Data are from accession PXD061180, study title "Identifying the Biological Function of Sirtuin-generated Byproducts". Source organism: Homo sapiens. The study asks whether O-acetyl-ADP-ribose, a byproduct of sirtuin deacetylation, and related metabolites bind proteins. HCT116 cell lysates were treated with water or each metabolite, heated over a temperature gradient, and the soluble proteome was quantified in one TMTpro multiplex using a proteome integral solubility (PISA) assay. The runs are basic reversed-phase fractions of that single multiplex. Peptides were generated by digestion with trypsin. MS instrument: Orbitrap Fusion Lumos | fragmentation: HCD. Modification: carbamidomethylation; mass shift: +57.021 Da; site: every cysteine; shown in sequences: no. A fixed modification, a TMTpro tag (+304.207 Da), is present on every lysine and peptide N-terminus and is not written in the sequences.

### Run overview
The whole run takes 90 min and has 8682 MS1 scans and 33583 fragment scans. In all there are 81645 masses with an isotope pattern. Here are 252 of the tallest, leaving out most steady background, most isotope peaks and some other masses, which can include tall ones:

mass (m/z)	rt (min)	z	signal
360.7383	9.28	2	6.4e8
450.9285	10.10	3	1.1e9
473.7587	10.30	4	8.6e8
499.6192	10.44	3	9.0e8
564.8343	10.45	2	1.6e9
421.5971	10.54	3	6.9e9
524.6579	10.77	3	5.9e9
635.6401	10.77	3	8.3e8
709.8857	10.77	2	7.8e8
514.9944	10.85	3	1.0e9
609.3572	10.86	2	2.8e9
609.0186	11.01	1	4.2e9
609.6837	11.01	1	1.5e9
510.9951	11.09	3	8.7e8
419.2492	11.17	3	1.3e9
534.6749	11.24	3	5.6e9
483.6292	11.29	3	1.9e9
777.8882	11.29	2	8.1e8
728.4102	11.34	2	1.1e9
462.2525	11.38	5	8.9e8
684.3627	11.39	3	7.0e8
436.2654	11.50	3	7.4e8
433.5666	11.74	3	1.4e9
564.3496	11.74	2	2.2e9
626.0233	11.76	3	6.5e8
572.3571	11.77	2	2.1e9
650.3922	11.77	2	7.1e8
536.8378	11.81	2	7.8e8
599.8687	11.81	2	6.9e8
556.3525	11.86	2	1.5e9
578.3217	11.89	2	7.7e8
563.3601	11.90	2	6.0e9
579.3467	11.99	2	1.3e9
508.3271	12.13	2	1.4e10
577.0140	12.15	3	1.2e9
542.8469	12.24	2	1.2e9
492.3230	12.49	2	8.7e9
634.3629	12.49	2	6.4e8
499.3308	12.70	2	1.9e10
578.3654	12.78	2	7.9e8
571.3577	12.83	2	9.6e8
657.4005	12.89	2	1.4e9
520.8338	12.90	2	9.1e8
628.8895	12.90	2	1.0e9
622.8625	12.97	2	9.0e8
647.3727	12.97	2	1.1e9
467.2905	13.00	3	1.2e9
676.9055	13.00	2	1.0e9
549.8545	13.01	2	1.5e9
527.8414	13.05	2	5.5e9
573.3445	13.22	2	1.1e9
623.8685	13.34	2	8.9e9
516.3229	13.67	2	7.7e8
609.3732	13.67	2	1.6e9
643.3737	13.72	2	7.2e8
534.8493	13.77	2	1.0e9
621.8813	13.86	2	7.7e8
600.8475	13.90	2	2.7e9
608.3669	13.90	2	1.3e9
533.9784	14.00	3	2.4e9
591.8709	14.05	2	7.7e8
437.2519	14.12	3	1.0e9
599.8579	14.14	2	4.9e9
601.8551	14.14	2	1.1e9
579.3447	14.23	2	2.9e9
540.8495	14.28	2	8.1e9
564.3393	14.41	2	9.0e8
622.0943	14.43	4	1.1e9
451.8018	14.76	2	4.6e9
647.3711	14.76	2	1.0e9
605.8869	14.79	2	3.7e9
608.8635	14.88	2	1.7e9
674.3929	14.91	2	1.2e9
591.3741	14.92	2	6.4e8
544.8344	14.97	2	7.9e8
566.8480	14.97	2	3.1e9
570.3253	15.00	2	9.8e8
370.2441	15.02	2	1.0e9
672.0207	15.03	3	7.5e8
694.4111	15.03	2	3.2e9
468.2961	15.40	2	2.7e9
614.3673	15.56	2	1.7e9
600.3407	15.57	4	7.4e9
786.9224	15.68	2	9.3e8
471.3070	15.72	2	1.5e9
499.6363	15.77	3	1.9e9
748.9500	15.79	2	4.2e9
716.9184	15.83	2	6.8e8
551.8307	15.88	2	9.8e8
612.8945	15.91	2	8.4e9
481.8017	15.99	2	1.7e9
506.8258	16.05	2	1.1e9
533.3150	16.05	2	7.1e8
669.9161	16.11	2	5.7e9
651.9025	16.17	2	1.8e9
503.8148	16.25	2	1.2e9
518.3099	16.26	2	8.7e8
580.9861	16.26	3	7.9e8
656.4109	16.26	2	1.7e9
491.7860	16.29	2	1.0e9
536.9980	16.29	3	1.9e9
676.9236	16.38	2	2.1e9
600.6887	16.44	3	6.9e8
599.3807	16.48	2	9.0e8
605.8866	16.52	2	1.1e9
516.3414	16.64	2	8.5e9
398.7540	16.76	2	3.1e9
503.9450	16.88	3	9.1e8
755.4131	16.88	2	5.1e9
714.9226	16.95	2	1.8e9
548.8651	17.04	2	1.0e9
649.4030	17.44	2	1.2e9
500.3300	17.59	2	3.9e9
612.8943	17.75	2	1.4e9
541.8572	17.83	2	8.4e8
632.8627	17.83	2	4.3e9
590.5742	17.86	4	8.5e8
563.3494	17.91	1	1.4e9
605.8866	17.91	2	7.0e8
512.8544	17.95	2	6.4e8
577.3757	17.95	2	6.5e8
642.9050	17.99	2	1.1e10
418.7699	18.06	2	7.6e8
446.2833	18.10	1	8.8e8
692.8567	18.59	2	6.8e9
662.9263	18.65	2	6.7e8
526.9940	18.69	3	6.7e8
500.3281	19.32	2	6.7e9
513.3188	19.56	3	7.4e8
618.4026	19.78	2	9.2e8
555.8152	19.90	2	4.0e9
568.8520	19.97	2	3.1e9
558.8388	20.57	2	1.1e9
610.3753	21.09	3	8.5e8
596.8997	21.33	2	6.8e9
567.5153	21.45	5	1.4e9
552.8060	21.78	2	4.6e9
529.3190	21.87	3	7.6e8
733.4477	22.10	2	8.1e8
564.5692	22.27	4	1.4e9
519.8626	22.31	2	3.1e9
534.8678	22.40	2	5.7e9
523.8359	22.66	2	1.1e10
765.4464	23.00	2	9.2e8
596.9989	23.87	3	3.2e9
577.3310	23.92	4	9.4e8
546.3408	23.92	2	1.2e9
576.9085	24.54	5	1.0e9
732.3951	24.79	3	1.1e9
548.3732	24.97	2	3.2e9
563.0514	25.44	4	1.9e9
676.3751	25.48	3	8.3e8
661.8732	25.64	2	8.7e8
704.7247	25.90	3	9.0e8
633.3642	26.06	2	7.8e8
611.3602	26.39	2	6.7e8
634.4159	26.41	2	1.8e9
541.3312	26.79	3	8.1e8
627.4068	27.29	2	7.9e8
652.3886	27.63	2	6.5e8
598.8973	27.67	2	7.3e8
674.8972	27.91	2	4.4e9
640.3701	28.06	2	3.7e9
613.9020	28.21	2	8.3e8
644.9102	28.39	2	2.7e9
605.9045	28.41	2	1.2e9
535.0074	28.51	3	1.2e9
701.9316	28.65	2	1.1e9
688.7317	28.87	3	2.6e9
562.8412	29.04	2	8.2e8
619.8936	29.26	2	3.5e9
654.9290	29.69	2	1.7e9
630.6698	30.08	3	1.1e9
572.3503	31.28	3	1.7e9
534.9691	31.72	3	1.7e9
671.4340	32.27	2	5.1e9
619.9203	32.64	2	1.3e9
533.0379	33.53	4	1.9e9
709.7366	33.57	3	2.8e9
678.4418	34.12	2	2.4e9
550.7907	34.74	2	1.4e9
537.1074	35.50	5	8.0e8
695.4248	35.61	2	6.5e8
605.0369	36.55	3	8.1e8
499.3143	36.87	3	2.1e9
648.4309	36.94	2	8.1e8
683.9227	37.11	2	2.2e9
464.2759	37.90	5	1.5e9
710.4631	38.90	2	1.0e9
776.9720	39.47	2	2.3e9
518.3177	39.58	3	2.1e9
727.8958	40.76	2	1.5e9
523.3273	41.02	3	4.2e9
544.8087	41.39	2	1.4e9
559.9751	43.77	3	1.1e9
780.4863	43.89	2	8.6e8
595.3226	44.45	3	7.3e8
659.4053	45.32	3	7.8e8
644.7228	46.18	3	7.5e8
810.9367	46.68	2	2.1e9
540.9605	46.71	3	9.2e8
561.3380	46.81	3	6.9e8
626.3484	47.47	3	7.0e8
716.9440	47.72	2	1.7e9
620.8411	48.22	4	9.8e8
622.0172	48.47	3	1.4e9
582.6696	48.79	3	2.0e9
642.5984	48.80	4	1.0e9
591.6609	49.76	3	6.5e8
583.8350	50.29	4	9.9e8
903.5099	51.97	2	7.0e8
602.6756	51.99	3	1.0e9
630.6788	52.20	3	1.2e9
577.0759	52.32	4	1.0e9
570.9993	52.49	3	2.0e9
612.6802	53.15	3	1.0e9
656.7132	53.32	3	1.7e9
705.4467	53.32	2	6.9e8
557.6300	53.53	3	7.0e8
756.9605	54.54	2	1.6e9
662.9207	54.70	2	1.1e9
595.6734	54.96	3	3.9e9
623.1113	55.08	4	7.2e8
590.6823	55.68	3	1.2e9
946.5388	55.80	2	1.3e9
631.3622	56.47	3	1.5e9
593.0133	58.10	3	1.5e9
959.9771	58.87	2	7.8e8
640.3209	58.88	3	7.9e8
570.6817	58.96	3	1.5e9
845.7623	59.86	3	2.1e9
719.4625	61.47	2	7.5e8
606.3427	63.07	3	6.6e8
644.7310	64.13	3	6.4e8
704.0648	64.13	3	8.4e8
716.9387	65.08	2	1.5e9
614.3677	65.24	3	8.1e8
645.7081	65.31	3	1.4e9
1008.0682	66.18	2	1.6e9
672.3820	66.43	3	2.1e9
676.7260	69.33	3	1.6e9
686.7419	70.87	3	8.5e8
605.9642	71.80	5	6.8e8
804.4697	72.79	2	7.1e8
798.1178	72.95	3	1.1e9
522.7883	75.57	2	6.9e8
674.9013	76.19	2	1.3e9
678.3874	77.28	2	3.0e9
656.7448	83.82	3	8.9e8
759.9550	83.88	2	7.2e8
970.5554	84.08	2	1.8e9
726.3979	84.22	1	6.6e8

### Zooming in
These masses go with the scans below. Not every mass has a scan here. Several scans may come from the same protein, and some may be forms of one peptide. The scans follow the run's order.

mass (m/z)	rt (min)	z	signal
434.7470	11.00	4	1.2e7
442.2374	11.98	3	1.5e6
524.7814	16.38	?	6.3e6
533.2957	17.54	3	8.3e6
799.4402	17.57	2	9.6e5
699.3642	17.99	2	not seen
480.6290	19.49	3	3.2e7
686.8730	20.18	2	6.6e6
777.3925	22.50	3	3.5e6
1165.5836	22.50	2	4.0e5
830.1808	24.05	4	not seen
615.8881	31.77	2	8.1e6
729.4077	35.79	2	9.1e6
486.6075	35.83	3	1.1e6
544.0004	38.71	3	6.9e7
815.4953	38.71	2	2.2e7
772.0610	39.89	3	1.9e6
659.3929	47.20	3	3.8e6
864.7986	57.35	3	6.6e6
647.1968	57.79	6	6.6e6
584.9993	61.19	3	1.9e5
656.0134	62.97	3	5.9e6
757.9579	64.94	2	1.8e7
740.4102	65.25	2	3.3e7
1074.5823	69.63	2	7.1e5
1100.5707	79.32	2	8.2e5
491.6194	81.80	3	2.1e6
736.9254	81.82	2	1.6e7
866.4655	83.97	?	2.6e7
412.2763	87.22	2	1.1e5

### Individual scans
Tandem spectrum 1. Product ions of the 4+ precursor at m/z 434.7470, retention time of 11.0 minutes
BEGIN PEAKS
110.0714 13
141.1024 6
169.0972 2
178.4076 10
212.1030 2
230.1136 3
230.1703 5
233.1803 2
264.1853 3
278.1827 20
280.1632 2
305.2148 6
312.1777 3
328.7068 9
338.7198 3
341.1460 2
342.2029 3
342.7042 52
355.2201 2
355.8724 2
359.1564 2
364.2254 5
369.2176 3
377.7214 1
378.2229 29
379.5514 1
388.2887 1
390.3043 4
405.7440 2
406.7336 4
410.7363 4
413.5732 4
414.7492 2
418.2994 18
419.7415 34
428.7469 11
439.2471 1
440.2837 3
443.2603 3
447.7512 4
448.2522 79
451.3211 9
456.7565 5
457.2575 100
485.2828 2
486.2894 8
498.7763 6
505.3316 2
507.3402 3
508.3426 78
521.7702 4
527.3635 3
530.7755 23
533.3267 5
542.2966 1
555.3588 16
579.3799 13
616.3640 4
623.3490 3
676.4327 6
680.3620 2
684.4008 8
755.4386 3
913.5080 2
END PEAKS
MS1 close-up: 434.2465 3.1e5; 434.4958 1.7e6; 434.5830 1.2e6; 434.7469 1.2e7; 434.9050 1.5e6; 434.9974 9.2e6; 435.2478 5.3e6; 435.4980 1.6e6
Fragment annotation:
  451.32 y1
  508.34 y2
  579.38 y3
  676.43 y4
  338.72 y4++
  418.30 b1
  555.36 b2
  278.18 b2++
  684.40 b3
  342.70 b3++
  755.44 b4
  378.22 b4++
  428.75 b5++
  913.51 b6
  457.26 b6++
  530.78 b7++
  369.22 b4-H2O++
  419.74 b5-H2O++
  448.25 b6-H2O++
  521.77 b7-H2O++
  390.30 a1
  527.36 a2
  141.10 int. PA-CO
  169.10 int. PA
  212.10 int. ATG-H2O
  230.11 int. ATG
  359.16 int. EATG
  110.07 immonium H
  305.21 whole tag
Leading candidate: IHEATGM(ox)PAGK (0.99)
Source protein: Splicing factor 3A subunit 1 (SF3A1, Q15459)

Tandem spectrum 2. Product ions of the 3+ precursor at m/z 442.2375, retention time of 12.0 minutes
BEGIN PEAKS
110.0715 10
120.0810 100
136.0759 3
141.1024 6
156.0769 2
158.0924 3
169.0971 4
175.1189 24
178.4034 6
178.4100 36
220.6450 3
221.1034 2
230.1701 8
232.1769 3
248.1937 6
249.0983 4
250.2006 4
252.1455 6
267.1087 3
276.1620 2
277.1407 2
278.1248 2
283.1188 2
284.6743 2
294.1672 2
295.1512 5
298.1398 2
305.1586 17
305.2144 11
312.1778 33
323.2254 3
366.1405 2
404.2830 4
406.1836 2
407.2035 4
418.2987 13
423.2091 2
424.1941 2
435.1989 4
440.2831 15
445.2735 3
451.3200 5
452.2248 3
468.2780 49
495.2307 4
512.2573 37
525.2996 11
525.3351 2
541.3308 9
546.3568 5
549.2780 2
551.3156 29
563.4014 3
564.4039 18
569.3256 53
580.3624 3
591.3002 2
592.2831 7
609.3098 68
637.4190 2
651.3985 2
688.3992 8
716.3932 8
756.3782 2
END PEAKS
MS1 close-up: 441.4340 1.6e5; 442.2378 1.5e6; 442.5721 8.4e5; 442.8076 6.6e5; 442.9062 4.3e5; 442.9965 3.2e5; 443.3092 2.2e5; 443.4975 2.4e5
Fragment annotation:
  175.12 y1
  312.18 y2
  512.26 y4
  609.31 y5
  305.16 y5++
  756.38 y6
  468.28 b1
  569.33 b2
  716.39 b3
  158.09 y1-NH3
  294.17 y2-H2O
  295.15 y2-NH3
  423.21 y3-H2O
  424.19 y3-NH3
  495.23 y4-NH3
  591.30 y5-H2O
  592.28 y5-NH3
  551.32 b2-H2O
  440.28 a1
  541.33 a2
  688.40 a3
  141.10 int. PA-CO
  169.10 int. PA
  249.10 int. EH-H2O
  267.11 int. EH
  298.14 int. PAE
  435.20 int. PAEH
  110.07 immonium H
  120.08 immonium F
  136.08 immonium Y
  305.21 whole tag
Leading candidate: YTFPAEHR (0.99)
Source protein: Guanine deaminase (GDA, Q9Y2T3)

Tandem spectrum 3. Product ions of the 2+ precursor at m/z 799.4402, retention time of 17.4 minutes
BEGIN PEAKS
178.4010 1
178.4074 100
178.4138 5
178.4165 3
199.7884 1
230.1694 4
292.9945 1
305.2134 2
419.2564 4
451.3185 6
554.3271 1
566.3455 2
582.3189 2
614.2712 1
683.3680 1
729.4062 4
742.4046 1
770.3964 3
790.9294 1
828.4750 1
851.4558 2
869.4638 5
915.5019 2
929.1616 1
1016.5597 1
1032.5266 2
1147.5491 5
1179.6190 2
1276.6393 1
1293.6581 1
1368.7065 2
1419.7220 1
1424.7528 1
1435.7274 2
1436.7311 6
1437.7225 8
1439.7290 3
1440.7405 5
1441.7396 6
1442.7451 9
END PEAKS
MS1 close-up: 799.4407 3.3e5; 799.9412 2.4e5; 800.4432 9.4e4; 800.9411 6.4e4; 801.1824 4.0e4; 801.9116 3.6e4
Fragment annotation:
  451.32 y1
  566.35 y2
  729.41 y3
  828.48 y4
  915.50 y5
  1016.56 y6
  1179.62 y7
  419.26 b1
  582.32 b2
  683.37 b3
  770.40 b4
  869.46 b5
  1032.53 b6
  1147.55 b7
  851.46 b5-H2O
  554.33 a2
  742.40 a4
  790.93 parent-NH3++
  305.21 whole tag
Leading candidate: NYTSVYDK (0.99)
Source protein: Guanine deaminase (GDA, Q9Y2T3)

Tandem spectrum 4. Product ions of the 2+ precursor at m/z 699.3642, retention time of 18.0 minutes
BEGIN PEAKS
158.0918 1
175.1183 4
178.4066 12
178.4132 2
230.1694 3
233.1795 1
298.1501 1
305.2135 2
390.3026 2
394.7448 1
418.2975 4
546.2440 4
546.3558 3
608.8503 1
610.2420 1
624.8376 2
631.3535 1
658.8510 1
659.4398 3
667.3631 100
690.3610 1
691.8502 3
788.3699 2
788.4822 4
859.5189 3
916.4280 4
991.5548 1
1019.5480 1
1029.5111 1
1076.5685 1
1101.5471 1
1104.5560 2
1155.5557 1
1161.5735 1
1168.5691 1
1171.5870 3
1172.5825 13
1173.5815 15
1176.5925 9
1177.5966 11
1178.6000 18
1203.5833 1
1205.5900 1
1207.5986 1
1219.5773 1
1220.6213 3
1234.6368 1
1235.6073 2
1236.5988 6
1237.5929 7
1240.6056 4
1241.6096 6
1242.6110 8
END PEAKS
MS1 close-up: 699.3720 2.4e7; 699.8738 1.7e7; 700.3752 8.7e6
Fragment annotation:
  175.12 y1
  610.24 y5
  418.30 b1
  546.36 b2
  659.44 b3
  788.48 b4
  859.52 b5
  1019.55 b6
  1076.57 b7
  158.09 y1-NH3
  546.24 y5-CH4SO
  788.37 y7-CH4SO
  916.43 y8-CH4SO
  1205.59 b8-H2O
  390.30 a1
  991.55 a6
  667.36 parent-CH4SO++
  690.36 parent-H2O++
  305.21 whole tag
Leading candidate: LQLEACGM(ox)R (0.90)
Source protein: Golgi phosphoprotein 3 (GOLPH3, Q9H4A6)

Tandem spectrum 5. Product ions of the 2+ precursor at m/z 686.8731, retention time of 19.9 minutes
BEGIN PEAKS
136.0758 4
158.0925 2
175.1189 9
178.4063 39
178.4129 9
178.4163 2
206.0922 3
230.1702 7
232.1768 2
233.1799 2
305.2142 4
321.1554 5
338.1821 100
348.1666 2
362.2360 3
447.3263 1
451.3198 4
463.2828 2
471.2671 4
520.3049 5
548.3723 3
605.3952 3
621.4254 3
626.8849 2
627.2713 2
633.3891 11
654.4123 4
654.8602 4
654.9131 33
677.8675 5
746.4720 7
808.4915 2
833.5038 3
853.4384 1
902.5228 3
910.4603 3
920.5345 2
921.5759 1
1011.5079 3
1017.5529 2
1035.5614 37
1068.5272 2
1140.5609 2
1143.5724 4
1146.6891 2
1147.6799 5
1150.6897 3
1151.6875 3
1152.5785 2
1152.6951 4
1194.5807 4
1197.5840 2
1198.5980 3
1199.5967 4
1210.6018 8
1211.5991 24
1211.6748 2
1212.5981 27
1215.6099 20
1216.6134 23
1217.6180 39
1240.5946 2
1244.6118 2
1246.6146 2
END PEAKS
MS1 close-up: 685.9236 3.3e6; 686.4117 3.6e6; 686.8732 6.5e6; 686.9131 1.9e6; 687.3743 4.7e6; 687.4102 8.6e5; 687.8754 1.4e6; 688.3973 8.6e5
Fragment annotation:
  175.12 y1
  338.18 y2
  627.27 y5
  853.44 y7
  910.46 y8
  1011.51 y9
  362.24 b1
  463.28 b2
  520.30 b3
  633.39 b4
  746.47 b5
  833.50 b6
  920.53 b7
  1035.56 b8
  158.09 y1-NH3
  321.16 y2-NH3
  902.52 b7-H2O
  1017.55 b8-H2O
  605.40 a4
  677.87 parent-H2O++
  136.08 immonium Y
  305.21 whole tag
Leading candidate: GTGLLSSDYR (0.99)
Source protein: Zinc finger CCCH-type antiviral protein 1 (ZC3HAV1, Q7Z2W4)

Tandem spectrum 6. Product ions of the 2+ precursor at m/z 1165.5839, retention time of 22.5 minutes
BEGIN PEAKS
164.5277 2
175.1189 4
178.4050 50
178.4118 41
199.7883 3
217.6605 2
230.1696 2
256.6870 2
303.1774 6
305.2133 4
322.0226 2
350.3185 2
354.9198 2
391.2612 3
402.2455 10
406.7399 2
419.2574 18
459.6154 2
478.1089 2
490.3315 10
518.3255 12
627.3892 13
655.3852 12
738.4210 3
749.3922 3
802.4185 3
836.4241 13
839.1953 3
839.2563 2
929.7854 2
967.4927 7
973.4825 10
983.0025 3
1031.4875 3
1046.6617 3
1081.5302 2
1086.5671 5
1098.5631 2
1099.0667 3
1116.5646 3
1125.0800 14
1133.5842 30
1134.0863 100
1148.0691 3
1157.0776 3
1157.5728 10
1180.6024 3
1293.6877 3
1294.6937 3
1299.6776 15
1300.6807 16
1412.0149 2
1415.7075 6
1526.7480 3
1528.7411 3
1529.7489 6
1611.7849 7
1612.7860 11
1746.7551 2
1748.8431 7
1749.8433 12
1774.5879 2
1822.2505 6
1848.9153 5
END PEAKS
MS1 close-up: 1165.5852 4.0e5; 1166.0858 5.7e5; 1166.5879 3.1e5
Fragment annotation:
  175.12 y1
  303.18 y3
  402.25 y4
  749.39 y7
  836.42 y8
  973.48 y9
  1086.57 y10
  1299.68 y12
  1528.74 y14
  419.26 b1
  518.33 b2
  655.39 b3
  802.42 b4
  1031.49 b6
  1611.78 y15-CH4SO
  1748.84 y16-CH4SO
  738.42 b4-CH4SO
  967.49 b6-CH4SO
  1081.53 b7-CH4SO
  1180.60 b8-CH4SO
  1293.69 b9-CH4SO
  391.26 a1
  490.33 a2
  627.39 a3
  1133.58 parent-CH4SO++
  1157.08 parent-NH3++
  305.21 whole tag
  1294.69 b9-CH4SO isotope
  1300.68 y12 isotope
  1612.79 y15-CH4SO isotope
  1749.84 y16-CH4SO isotope
Leading candidate: NVHM(ox)NDNVLHSAFEVGAR (0.99)
Source protein: GDP-L-fucose synthase (GFUS, Q13630)

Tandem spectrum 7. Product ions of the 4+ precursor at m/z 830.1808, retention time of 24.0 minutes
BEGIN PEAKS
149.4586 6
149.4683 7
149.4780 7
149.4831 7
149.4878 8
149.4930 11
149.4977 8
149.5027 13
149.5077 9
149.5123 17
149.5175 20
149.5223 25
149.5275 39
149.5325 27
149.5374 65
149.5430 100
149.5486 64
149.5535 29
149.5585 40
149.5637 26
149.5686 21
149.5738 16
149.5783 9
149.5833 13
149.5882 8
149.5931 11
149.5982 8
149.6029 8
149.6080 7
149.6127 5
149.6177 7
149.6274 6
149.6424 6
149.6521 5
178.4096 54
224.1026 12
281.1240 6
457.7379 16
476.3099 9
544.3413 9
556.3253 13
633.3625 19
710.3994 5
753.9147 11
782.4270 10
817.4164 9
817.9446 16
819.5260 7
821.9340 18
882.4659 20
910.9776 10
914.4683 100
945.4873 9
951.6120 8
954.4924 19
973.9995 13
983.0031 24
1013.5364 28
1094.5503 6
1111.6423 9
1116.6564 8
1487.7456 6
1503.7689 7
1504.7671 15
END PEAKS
Fragment annotation:
  817.42 y9
  914.47 y10
  457.74 y10++
  1013.54 y11
  951.61 b3
  476.31 b3++
  1111.64 b4
  556.33 b4++
  633.36 b6++
  710.40 b8++
  753.91 b9++
  782.43 b10++
  817.94 b11++
  882.47 b12++
  910.98 b13++
  954.49 b14++
  983.00 b15++
  945.49 b14-H2O++
  974.00 b15-H2O++
  1094.55 b18-H2O++
Leading candidate: KVDCPGPGSGAEGSGPGSVVPGSSGVGTPR (0.90)
Source protein: Transcription initiation factor TFIID subunit 4 (TAF4, O00268)

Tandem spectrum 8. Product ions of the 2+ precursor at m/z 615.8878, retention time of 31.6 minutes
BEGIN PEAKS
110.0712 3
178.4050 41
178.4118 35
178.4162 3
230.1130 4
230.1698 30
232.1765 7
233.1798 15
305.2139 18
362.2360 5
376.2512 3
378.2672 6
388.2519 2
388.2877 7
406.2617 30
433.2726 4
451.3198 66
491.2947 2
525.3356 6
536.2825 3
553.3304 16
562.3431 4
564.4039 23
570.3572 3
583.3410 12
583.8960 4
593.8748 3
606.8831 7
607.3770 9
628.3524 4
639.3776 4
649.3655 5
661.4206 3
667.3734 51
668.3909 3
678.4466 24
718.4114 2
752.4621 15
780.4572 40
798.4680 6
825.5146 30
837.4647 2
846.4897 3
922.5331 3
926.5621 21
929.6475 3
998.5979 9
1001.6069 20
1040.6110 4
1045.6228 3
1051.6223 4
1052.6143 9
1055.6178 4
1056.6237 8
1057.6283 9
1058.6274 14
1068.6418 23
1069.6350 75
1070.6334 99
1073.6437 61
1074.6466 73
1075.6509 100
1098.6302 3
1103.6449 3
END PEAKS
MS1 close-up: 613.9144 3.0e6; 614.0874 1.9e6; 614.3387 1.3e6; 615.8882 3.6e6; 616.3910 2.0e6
Fragment annotation: none
Leading candidate: not identified

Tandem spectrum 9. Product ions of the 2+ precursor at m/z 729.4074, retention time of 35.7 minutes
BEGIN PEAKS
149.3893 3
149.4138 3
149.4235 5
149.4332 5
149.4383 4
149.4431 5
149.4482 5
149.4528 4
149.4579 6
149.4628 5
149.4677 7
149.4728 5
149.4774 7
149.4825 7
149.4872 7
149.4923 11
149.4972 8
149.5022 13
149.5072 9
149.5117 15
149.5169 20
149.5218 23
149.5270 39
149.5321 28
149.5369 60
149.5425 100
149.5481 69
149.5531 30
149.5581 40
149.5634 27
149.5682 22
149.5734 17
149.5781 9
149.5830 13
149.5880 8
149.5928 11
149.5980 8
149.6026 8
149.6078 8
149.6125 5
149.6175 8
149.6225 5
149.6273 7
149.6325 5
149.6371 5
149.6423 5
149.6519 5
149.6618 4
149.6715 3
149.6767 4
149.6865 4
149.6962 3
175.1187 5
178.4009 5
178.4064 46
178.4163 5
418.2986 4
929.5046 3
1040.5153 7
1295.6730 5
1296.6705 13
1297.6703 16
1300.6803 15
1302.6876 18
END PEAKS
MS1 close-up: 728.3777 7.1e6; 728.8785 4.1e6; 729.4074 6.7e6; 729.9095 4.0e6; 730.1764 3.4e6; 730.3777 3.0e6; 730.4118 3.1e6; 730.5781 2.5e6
Fragment annotation:
  175.12 y1
  1040.52 y10
  418.30 b1
  929.50 b6
Leading candidate: LAYGYGPGSLR (0.90)
Source protein: Molybdenum cofactor sulfurase (MOCOS, Q96EN8)

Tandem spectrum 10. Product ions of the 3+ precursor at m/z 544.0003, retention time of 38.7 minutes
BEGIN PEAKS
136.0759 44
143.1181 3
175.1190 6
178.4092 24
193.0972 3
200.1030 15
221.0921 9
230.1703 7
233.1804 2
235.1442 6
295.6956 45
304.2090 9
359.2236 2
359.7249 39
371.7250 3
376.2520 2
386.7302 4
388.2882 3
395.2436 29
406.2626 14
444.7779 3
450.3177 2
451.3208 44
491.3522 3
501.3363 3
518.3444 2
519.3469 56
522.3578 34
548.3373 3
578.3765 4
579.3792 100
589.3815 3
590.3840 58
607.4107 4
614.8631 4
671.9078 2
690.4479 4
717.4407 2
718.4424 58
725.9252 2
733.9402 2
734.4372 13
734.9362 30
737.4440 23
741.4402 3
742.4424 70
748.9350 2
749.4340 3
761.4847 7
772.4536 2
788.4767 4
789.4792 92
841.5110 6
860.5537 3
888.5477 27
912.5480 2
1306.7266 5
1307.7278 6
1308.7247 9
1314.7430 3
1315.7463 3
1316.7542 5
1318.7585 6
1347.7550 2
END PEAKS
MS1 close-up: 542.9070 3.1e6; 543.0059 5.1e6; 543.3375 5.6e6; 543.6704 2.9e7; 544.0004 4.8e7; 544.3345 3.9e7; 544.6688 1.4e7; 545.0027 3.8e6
Fragment annotation:
  451.32 y1
  522.36 y2
  579.38 y3
  742.44 y4
  371.73 y4++
  841.51 y5
  912.55 y6
  406.26 b1
  519.35 b2
  590.38 b3
  718.44 b4
  789.48 b5
  888.55 b6
  501.34 b2-H2O
  772.45 b5-NH3
  491.35 a2
  690.45 a4
  761.48 a5
  860.55 a6
  193.10 int. YG-CO
  200.10 int. AQ
  221.09 int. YG
  136.08 immonium Y
Leading candidate: TIAQAVYGAK (0.99)
Source protein: Monofunctional C1-tetrahydrofolate synthase, mitochondrial (MTHFD1L, Q6UB35)

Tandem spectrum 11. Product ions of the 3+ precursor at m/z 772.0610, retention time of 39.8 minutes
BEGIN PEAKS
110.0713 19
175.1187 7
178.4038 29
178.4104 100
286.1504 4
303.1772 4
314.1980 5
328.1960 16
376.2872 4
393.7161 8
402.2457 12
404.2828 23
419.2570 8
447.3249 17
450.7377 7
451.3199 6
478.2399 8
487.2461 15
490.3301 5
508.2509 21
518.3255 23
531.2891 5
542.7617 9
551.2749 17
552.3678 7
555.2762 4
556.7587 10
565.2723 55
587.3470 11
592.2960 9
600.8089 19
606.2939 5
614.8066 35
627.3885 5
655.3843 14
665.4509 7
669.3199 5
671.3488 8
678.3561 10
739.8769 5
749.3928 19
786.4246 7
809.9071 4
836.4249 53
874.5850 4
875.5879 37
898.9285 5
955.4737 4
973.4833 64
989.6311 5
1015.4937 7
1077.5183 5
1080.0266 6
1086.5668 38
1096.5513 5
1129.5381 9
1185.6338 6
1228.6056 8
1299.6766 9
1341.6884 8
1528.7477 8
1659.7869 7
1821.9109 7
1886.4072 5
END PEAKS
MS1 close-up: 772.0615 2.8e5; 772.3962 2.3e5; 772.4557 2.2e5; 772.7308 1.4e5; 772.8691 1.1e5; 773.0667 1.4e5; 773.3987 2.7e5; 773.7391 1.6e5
Against scan 6, the neutral mass is about 15.99 Da lighter. Recurring here: scan 6's y3, y4, y7, y8, y9, y10, y12 and y14. Moved by the same mass: that scan's b4 to 786.42, b6 to 1015.49.
Fragment annotation:
  175.12 y1
  303.18 y3
  402.25 y4
  531.29 y5
  678.36 y6
  749.39 y7
  836.42 y8
  973.48 y9
  487.25 y9++
  1086.57 y10
  1185.63 y11
  1299.68 y12
  1528.75 y14
  1659.79 y15
  898.93 y16++
  419.26 b1
  518.33 b2
  655.38 b3
  328.20 b3++
  786.42 b4
  393.72 b4++
  450.74 b5++
  1015.49 b6
  508.25 b6++
  1129.54 b7
  565.27 b7++
  1228.61 b8
  614.81 b8++
  1341.69 b9
  671.35 b9++
  739.88 b10++
  286.15 y3-NH3
  955.47 y9-H2O
  478.24 y9-H2O++
  556.76 b7-NH3++
  606.29 b8-NH3++
  809.91 b12-H2O++
  490.33 a2
  627.39 a3
  110.07 immonium H
Leading candidate: NVHMNDNVLHSAFEVGAR (0.99)
Source protein: GDP-L-fucose synthase (GFUS, Q13630)

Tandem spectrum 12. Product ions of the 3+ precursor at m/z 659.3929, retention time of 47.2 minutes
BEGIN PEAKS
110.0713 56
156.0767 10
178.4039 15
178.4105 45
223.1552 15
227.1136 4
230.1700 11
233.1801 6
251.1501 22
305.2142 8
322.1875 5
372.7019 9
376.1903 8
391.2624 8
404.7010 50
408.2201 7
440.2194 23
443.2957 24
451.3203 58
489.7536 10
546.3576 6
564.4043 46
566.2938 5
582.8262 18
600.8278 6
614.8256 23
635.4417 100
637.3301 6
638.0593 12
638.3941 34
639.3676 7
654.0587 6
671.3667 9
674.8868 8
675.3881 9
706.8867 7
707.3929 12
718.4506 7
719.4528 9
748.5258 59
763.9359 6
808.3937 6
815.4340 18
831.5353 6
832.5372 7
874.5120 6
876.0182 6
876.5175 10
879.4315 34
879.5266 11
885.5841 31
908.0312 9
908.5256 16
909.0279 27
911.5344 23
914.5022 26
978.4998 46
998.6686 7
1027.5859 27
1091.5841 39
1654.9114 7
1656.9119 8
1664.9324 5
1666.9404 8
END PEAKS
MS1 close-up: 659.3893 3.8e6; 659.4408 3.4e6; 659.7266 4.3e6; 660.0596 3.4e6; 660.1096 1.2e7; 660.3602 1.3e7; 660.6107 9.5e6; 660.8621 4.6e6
Fragment annotation:
  451.32 y1
  564.40 y2
  635.44 y3
  748.53 y4
  885.58 y5
  443.30 y5++
  998.67 y6
  566.29 b2
  637.33 b3
  808.39 b5
  879.43 b6
  978.50 b7
  1091.58 b8
  614.83 b9++
  671.37 b10++
  706.89 b11++
  815.43 b6-CH4SO
  914.50 b7-CH4SO
  1027.59 b8-CH4SO
  391.26 a1
  638.06 parent-CH4SO+++
  223.16 int. IH-CO
  251.15 int. IH
  322.19 int. HLA
  110.07 immonium H
  305.21 whole tag
  707.39 b11++ isotope
Leading candidate: NM(ox)ANGAVIHLALK (0.99)
Source protein: Splicing factor 3A subunit 1 (SF3A1, Q15459)

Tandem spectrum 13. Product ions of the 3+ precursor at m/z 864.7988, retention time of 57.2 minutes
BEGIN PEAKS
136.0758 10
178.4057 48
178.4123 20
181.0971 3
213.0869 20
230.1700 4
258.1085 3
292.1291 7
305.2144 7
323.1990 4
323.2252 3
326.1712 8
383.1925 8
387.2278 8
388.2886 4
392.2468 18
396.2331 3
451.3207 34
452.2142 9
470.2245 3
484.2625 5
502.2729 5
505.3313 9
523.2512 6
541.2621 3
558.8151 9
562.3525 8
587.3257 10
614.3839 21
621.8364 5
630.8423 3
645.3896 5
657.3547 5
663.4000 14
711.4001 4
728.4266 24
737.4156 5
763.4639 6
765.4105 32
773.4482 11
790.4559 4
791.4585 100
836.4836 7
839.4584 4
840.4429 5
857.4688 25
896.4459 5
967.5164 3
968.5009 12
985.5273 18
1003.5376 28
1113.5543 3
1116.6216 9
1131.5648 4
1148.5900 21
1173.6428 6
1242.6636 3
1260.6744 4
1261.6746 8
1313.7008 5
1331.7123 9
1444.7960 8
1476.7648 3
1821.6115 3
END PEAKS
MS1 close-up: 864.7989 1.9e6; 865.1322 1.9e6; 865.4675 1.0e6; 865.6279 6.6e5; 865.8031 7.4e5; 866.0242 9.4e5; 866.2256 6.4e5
Fragment annotation:
  451.32 y1
  614.38 y2
  728.43 y3
  857.47 y4
  985.53 y5
  1148.59 y6
  1261.67 y7
  1476.76 y10
  392.25 b1
  505.33 b2
  562.35 b3
  663.40 b4
  791.46 b5
  1003.54 b7
  1116.62 b8
  1173.64 b9
  1260.67 b10
  1331.71 b11
  1444.80 b12
  711.40 y3-NH3
  839.46 y4-H2O
  840.44 y4-NH3
  967.52 y5-H2O
  968.50 y5-NH3
  484.26 y5-H2O++
  1131.56 y6-NH3
  645.39 b4-H2O
  773.45 b5-H2O
  1242.66 b10-H2O
  1313.70 b11-H2O
  763.46 a5
  213.09 int. PD
  258.11 int. QE
  292.13 int. YQ
  326.17 int. PDL
  383.19 int. PDLG
  470.22 int. PDLGS
  541.26 int. PDLGSA
  136.08 immonium Y
  305.21 whole tag
Leading candidate: SLGTQPDLGSALYQENYK (0.99)
Source protein: Methylcrotonoyl-CoA carboxylase beta chain, mitochondrial (MCCC2, Q9HCC0)

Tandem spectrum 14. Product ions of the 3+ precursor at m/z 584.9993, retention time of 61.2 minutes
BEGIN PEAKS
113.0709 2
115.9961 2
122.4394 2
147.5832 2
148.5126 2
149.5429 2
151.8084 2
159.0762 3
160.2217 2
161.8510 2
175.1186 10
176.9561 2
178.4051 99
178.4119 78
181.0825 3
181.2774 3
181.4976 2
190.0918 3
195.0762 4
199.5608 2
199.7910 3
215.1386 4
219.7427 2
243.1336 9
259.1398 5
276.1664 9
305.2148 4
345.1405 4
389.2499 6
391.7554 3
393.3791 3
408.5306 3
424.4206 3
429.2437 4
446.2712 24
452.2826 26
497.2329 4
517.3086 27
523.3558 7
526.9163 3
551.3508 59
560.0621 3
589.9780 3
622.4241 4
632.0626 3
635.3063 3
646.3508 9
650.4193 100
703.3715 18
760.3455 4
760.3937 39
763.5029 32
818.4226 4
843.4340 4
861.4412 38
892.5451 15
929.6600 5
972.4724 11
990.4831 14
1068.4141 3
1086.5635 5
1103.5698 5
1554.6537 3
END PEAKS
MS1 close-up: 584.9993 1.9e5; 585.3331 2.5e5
Fragment annotation:
  175.12 y1
  276.17 y2
  389.25 y3
  446.27 y4
  517.31 y5
  646.35 y6
  703.37 y7
  760.39 y8
  861.44 y9
  990.48 y10
  1103.57 y11
  452.28 b1
  551.35 b2
  650.42 b3
  763.50 b4
  892.55 b5
  259.14 y2-NH3
  429.24 y4-NH3
  843.43 y9-H2O
  972.47 y10-H2O
  523.36 a2
  622.42 a3
  159.08 int. TG
  215.14 int. IT
  243.13 int. LE
  345.14 int. ETGG
  305.21 whole tag
Leading candidate: FVVLETGGEAGITR (0.99)
Source protein: Zinc finger CCCH-type antiviral protein 1 (ZC3HAV1, Q7Z2W4)

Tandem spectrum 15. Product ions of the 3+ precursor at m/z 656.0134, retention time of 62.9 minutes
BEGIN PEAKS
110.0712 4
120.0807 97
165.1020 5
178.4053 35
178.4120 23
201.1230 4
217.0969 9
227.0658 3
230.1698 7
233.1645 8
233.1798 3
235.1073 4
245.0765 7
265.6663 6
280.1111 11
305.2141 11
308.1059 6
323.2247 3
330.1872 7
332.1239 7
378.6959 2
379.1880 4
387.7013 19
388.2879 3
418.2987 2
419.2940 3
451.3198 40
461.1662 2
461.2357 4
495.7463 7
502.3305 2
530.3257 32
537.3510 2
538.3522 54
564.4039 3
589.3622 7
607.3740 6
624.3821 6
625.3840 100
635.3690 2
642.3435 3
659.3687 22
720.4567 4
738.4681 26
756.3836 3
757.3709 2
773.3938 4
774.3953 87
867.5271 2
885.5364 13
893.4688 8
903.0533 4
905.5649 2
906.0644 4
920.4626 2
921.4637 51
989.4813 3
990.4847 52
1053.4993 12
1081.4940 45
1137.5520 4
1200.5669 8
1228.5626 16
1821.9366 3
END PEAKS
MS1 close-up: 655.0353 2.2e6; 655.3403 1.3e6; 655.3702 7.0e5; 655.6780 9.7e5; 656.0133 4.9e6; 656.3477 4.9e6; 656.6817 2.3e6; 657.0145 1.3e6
Fragment annotation:
  451.32 y1
  538.35 y2
  625.38 y3
  738.47 y4
  885.54 y5
  530.33 b2
  659.37 b3
  774.40 b4
  921.46 b5
  1081.49 b6
  1228.56 b7
  607.37 y3-H2O
  720.46 y4-H2O
  867.53 y5-H2O
  642.34 b3-NH3
  756.38 b4-H2O
  757.37 b4-NH3
  502.33 a2
  893.47 a5
  1053.50 a6
  1200.57 a7
  201.12 int. LS
  227.07 int. ED-H2O
  245.08 int. ED
  280.11 int. FC-CO
  308.11 int. FC
  120.08 immonium F
  305.21 whole tag
Leading candidate: PQEDFCFLSSK (0.99)
Source protein: Zinc finger CCCH-type antiviral protein 1 (ZC3HAV1, Q7Z2W4)

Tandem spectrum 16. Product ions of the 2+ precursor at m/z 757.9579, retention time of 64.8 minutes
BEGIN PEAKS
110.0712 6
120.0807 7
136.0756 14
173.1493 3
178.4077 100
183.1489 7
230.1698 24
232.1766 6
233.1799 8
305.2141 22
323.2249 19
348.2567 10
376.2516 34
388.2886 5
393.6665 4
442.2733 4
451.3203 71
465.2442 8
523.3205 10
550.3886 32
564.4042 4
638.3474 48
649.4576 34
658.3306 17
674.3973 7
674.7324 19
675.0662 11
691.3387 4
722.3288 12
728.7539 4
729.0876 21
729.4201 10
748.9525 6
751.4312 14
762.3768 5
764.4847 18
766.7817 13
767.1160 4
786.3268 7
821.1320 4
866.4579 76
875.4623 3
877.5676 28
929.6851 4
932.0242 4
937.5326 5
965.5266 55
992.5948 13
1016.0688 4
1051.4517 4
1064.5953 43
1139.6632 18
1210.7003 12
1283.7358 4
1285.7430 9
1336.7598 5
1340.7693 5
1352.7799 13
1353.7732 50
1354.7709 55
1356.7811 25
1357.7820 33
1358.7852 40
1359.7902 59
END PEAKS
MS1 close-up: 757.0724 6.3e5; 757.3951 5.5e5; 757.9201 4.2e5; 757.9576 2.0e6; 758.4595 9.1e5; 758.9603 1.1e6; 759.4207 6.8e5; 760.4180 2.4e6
Fragment annotation:
  451.32 y1
  550.39 y2
  649.46 y3
  764.48 y4
  877.57 y5
  992.59 y6
  1139.66 y7
  376.25 b1
  523.32 b2
  638.35 b3
  751.43 b4
  866.46 b5
  965.53 b6
  1064.60 b7
  348.26 a1
  937.53 a6
  748.95 parent-H2O++
  120.08 immonium F
  305.21 whole tag
Leading candidate: AFDLDVVK (0.99)
Source protein: Splicing factor 3A subunit 1 (SF3A1, Q15459)

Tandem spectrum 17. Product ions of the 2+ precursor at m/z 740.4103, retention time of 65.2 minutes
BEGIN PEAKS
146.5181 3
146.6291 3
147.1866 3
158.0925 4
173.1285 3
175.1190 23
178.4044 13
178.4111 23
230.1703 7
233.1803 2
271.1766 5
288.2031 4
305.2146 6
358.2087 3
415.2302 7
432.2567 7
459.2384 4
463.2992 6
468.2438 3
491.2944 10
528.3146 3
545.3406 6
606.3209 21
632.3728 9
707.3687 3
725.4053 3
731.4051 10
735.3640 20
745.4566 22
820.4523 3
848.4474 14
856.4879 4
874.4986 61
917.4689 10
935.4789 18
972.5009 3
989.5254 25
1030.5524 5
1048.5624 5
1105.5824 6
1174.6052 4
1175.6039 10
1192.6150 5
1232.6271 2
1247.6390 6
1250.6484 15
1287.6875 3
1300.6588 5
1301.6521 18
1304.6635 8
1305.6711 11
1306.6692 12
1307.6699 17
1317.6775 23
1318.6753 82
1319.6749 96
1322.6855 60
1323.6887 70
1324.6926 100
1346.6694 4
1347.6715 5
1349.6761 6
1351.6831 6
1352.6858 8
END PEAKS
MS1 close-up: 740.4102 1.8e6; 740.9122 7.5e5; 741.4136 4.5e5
Fragment annotation:
  175.12 y1
  288.20 y2
  432.26 y4
  545.34 y5
  632.37 y6
  745.46 y7
  874.50 y8
  989.53 y9
  491.29 b1
  606.32 b2
  735.36 b3
  848.45 b4
  935.48 b5
  1048.56 b6
  1105.58 b7
  1192.62 b8
  158.09 y1-NH3
  271.18 y2-NH3
  358.21 y3-NH3
  415.23 y4-NH3
  528.31 y5-NH3
  856.49 y8-H2O
  972.50 y9-NH3
  917.47 b5-H2O
  1030.55 b6-H2O
  1174.61 b8-H2O
  1287.69 b9-H2O
  463.30 a1
  707.37 a3
  820.45 a4
  731.41 parent-H2O++
  305.21 whole tag
Leading candidate: WDEISIGSLR (0.99)
Source protein: Molybdenum cofactor sulfurase (MOCOS, Q96EN8)

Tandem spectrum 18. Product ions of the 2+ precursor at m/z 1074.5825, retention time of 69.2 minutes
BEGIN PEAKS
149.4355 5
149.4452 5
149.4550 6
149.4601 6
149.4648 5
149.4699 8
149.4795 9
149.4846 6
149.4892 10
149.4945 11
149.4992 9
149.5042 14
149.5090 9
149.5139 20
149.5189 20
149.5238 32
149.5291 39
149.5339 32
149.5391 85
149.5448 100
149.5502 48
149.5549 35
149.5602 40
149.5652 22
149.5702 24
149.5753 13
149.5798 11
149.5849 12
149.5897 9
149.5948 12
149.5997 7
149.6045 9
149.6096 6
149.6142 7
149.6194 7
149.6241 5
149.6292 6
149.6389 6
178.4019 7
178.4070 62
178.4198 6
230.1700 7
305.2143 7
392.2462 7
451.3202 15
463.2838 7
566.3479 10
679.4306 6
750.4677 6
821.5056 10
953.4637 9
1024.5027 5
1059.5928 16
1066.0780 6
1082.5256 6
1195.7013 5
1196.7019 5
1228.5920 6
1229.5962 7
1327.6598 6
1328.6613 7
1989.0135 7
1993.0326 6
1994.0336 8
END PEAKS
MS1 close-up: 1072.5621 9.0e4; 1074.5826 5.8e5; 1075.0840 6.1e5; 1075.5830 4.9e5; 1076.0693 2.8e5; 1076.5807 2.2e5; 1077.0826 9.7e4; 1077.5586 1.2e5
Fragment annotation:
  451.32 y1
  566.35 y2
  679.43 y3
  750.47 y4
  821.51 y5
  1195.70 y9
  392.25 b1
  463.28 b2
  953.46 b6
  1024.50 b7
  1228.59 b9
  1327.66 b10
  1066.08 parent-NH3++
  305.21 whole tag
  1196.70 y9 isotope
  1229.60 b9 isotope
  1328.66 b10 isotope
Leading candidate: SAFNNDAGFVAALDK (0.90)
Source protein: Cullin-1 (CUL1, Q13616)

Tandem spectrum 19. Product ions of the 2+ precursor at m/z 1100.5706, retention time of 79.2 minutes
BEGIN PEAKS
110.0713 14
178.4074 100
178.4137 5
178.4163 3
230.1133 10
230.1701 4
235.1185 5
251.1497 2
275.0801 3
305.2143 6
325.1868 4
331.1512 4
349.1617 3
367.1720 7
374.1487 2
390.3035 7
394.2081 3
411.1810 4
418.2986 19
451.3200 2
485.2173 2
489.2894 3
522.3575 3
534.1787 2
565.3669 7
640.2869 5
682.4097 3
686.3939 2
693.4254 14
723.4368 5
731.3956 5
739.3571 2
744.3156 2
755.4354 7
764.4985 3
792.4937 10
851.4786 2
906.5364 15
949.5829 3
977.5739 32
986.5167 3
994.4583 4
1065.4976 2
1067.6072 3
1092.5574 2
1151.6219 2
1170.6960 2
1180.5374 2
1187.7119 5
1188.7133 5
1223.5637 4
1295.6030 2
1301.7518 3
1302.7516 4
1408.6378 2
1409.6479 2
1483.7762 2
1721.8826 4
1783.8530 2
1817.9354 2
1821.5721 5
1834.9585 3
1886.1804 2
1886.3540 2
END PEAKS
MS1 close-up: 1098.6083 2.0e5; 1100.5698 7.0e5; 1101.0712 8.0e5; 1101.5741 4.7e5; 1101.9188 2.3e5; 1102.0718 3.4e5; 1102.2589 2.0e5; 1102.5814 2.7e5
Fragment annotation:
  230.11 y2
  367.17 y3
  640.29 y5
  739.36 y6
  1223.56 y10
  1408.64 y12
  418.30 b1
  565.37 b2
  693.43 b3
  792.49 b4
  906.54 b5
  977.57 b6
  1187.71 b8
  1301.75 b9
  349.16 y3-H2O
  390.30 a1
  764.50 a4
  949.58 a6
  325.19 int. PIN
  374.15 int. NCV
  411.18 int. CLH
  485.22 int. PINC
  534.18 int. NCVC
  744.32 int. PINCVC
  110.07 immonium H
  305.21 whole tag
  1188.71 b8 isotope
  1302.75 b9 isotope
  1409.65 y12 isotope
Leading candidate: IFQVNAPINCVCLHPN (0.99)
Source protein: Target of rapamycin complex subunit LST8 (MLST8, Q9BVC4)

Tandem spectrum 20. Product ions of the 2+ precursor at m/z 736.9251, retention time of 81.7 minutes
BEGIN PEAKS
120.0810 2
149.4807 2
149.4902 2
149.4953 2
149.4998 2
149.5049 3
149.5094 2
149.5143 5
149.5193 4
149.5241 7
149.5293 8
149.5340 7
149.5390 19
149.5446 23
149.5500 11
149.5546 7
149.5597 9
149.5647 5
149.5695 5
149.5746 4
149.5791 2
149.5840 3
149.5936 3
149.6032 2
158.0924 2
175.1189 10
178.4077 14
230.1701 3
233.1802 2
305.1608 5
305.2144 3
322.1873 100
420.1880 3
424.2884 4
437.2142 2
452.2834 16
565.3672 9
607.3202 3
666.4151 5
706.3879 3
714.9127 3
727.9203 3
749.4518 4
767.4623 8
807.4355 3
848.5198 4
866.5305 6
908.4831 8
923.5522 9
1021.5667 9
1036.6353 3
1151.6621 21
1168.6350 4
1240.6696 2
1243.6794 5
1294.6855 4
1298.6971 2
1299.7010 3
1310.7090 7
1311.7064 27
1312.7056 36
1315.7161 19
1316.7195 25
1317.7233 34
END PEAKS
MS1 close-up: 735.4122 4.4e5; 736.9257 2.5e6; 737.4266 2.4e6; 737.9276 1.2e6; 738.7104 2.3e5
Fragment annotation:
  175.12 y1
  322.19 y2
  437.21 y3
  607.32 y5
  706.39 y6
  807.44 y7
  908.48 y8
  1021.57 y9
  452.28 b1
  565.37 b2
  666.42 b3
  767.46 b4
  866.53 b5
  923.55 b6
  1036.64 b7
  1151.66 b8
  158.09 y1-NH3
  305.16 y2-NH3
  420.19 y3-NH3
  749.45 b4-H2O
  848.52 b5-H2O
  424.29 a1
  727.92 parent-H2O++
  120.08 immonium F
  305.21 whole tag
Leading candidate: FITTVGIDFR (0.99)
Source protein: Ras-related protein Rab-27A (RAB27A, P51159) (or a close relative)

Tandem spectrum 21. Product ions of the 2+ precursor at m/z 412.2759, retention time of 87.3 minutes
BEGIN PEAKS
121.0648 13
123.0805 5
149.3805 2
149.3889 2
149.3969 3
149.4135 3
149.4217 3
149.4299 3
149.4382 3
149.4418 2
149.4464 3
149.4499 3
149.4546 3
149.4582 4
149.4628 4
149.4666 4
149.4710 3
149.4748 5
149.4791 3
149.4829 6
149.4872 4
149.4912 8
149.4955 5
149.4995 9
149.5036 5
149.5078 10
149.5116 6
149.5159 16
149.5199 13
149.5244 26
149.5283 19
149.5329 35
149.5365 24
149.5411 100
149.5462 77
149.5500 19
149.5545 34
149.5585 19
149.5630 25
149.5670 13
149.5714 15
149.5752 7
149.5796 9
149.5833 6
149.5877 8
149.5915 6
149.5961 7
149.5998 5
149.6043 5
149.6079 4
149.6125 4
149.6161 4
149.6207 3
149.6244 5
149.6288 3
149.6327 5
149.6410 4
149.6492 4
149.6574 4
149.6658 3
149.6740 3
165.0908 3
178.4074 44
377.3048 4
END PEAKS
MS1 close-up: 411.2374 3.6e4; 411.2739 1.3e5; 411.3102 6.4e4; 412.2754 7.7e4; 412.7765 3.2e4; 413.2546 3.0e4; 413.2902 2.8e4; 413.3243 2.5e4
Fragment annotation: none
Leading candidate: none found

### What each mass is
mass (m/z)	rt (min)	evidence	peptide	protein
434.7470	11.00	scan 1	IHEATGM(ox)PAGK	SF3A1
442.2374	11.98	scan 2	YTFPAEHR	GDA
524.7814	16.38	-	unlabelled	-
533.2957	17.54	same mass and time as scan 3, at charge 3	NYTSVYDK	GDA
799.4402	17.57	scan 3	NYTSVYDK	GDA
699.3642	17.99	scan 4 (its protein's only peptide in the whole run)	LQLEACGM(ox)R	GOLPH3 (rests on one peptide)
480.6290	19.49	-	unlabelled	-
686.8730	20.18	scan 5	GTGLLSSDYR	ZC3HAV1
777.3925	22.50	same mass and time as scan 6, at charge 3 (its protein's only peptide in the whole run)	NVHM(ox)NDNVLHSAFEVGAR	GFUS (rests on one peptide)
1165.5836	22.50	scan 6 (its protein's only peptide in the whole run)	NVHM(ox)NDNVLHSAFEVGAR	GFUS (rests on one peptide)
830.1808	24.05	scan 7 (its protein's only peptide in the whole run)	KVDCPGPGSGAEGSGPGSVVPGSSGVGTPR	TAF4 (rests on one peptide)
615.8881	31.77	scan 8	unlabelled	-
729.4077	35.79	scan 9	LAYGYGPGSLR	MOCOS
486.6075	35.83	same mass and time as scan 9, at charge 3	LAYGYGPGSLR	MOCOS
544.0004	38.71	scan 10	TIAQAVYGAK	MTHFD1L
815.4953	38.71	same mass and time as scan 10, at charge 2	TIAQAVYGAK	MTHFD1L
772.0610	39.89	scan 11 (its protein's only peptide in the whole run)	NVHMNDNVLHSAFEVGAR	GFUS (rests on one peptide)
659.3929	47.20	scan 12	NM(ox)ANGAVIHLALK	SF3A1
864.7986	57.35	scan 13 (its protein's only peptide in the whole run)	SLGTQPDLGSALYQENYK	MCCC2 (rests on one peptide)
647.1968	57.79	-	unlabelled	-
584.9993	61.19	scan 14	FVVLETGGEAGITR	ZC3HAV1
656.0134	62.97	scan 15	PQEDFCFLSSK	ZC3HAV1
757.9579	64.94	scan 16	AFDLDVVK	SF3A1
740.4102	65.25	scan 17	WDEISIGSLR	MOCOS
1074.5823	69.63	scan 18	SAFNNDAGFVAALDK	CUL1
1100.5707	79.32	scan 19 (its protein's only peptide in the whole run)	IFQVNAPINCVCLHPN	MLST8 (rests on one peptide)
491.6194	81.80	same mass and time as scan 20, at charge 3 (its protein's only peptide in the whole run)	FITTVGIDFR	RAB27A (or a close relative) (rests on one peptide)
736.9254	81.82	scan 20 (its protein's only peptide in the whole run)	FITTVGIDFR	RAB27A (or a close relative) (rests on one peptide)
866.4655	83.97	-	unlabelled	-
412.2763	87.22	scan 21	unlabelled	-

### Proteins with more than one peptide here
- Scans 1, 12 and 16: 3 peptides of Splicing factor 3A subunit 1 (SF3A1, Q15459). These scans cover residues 161-168, 744-754 and 774-786 of its 793 residues.
- Scans 2 and 3: 2 peptides of Guanine deaminase (GDA, Q9Y2T3). These scans cover residues 106-113 and 260-267 of its 454 residues.
- Scans 5, 14 and 15: 3 peptides of Zinc finger CCCH-type antiviral protein 1 (ZC3HAV1, Q7Z2W4). These scans cover residues 49-62, 402-411 and 716-726 of its 902 residues.
- Scans 9 and 17: 2 peptides of Molybdenum cofactor sulfurase (MOCOS, Q96EN8). These scans cover residues 26-36 and 792-801 of its 888 residues.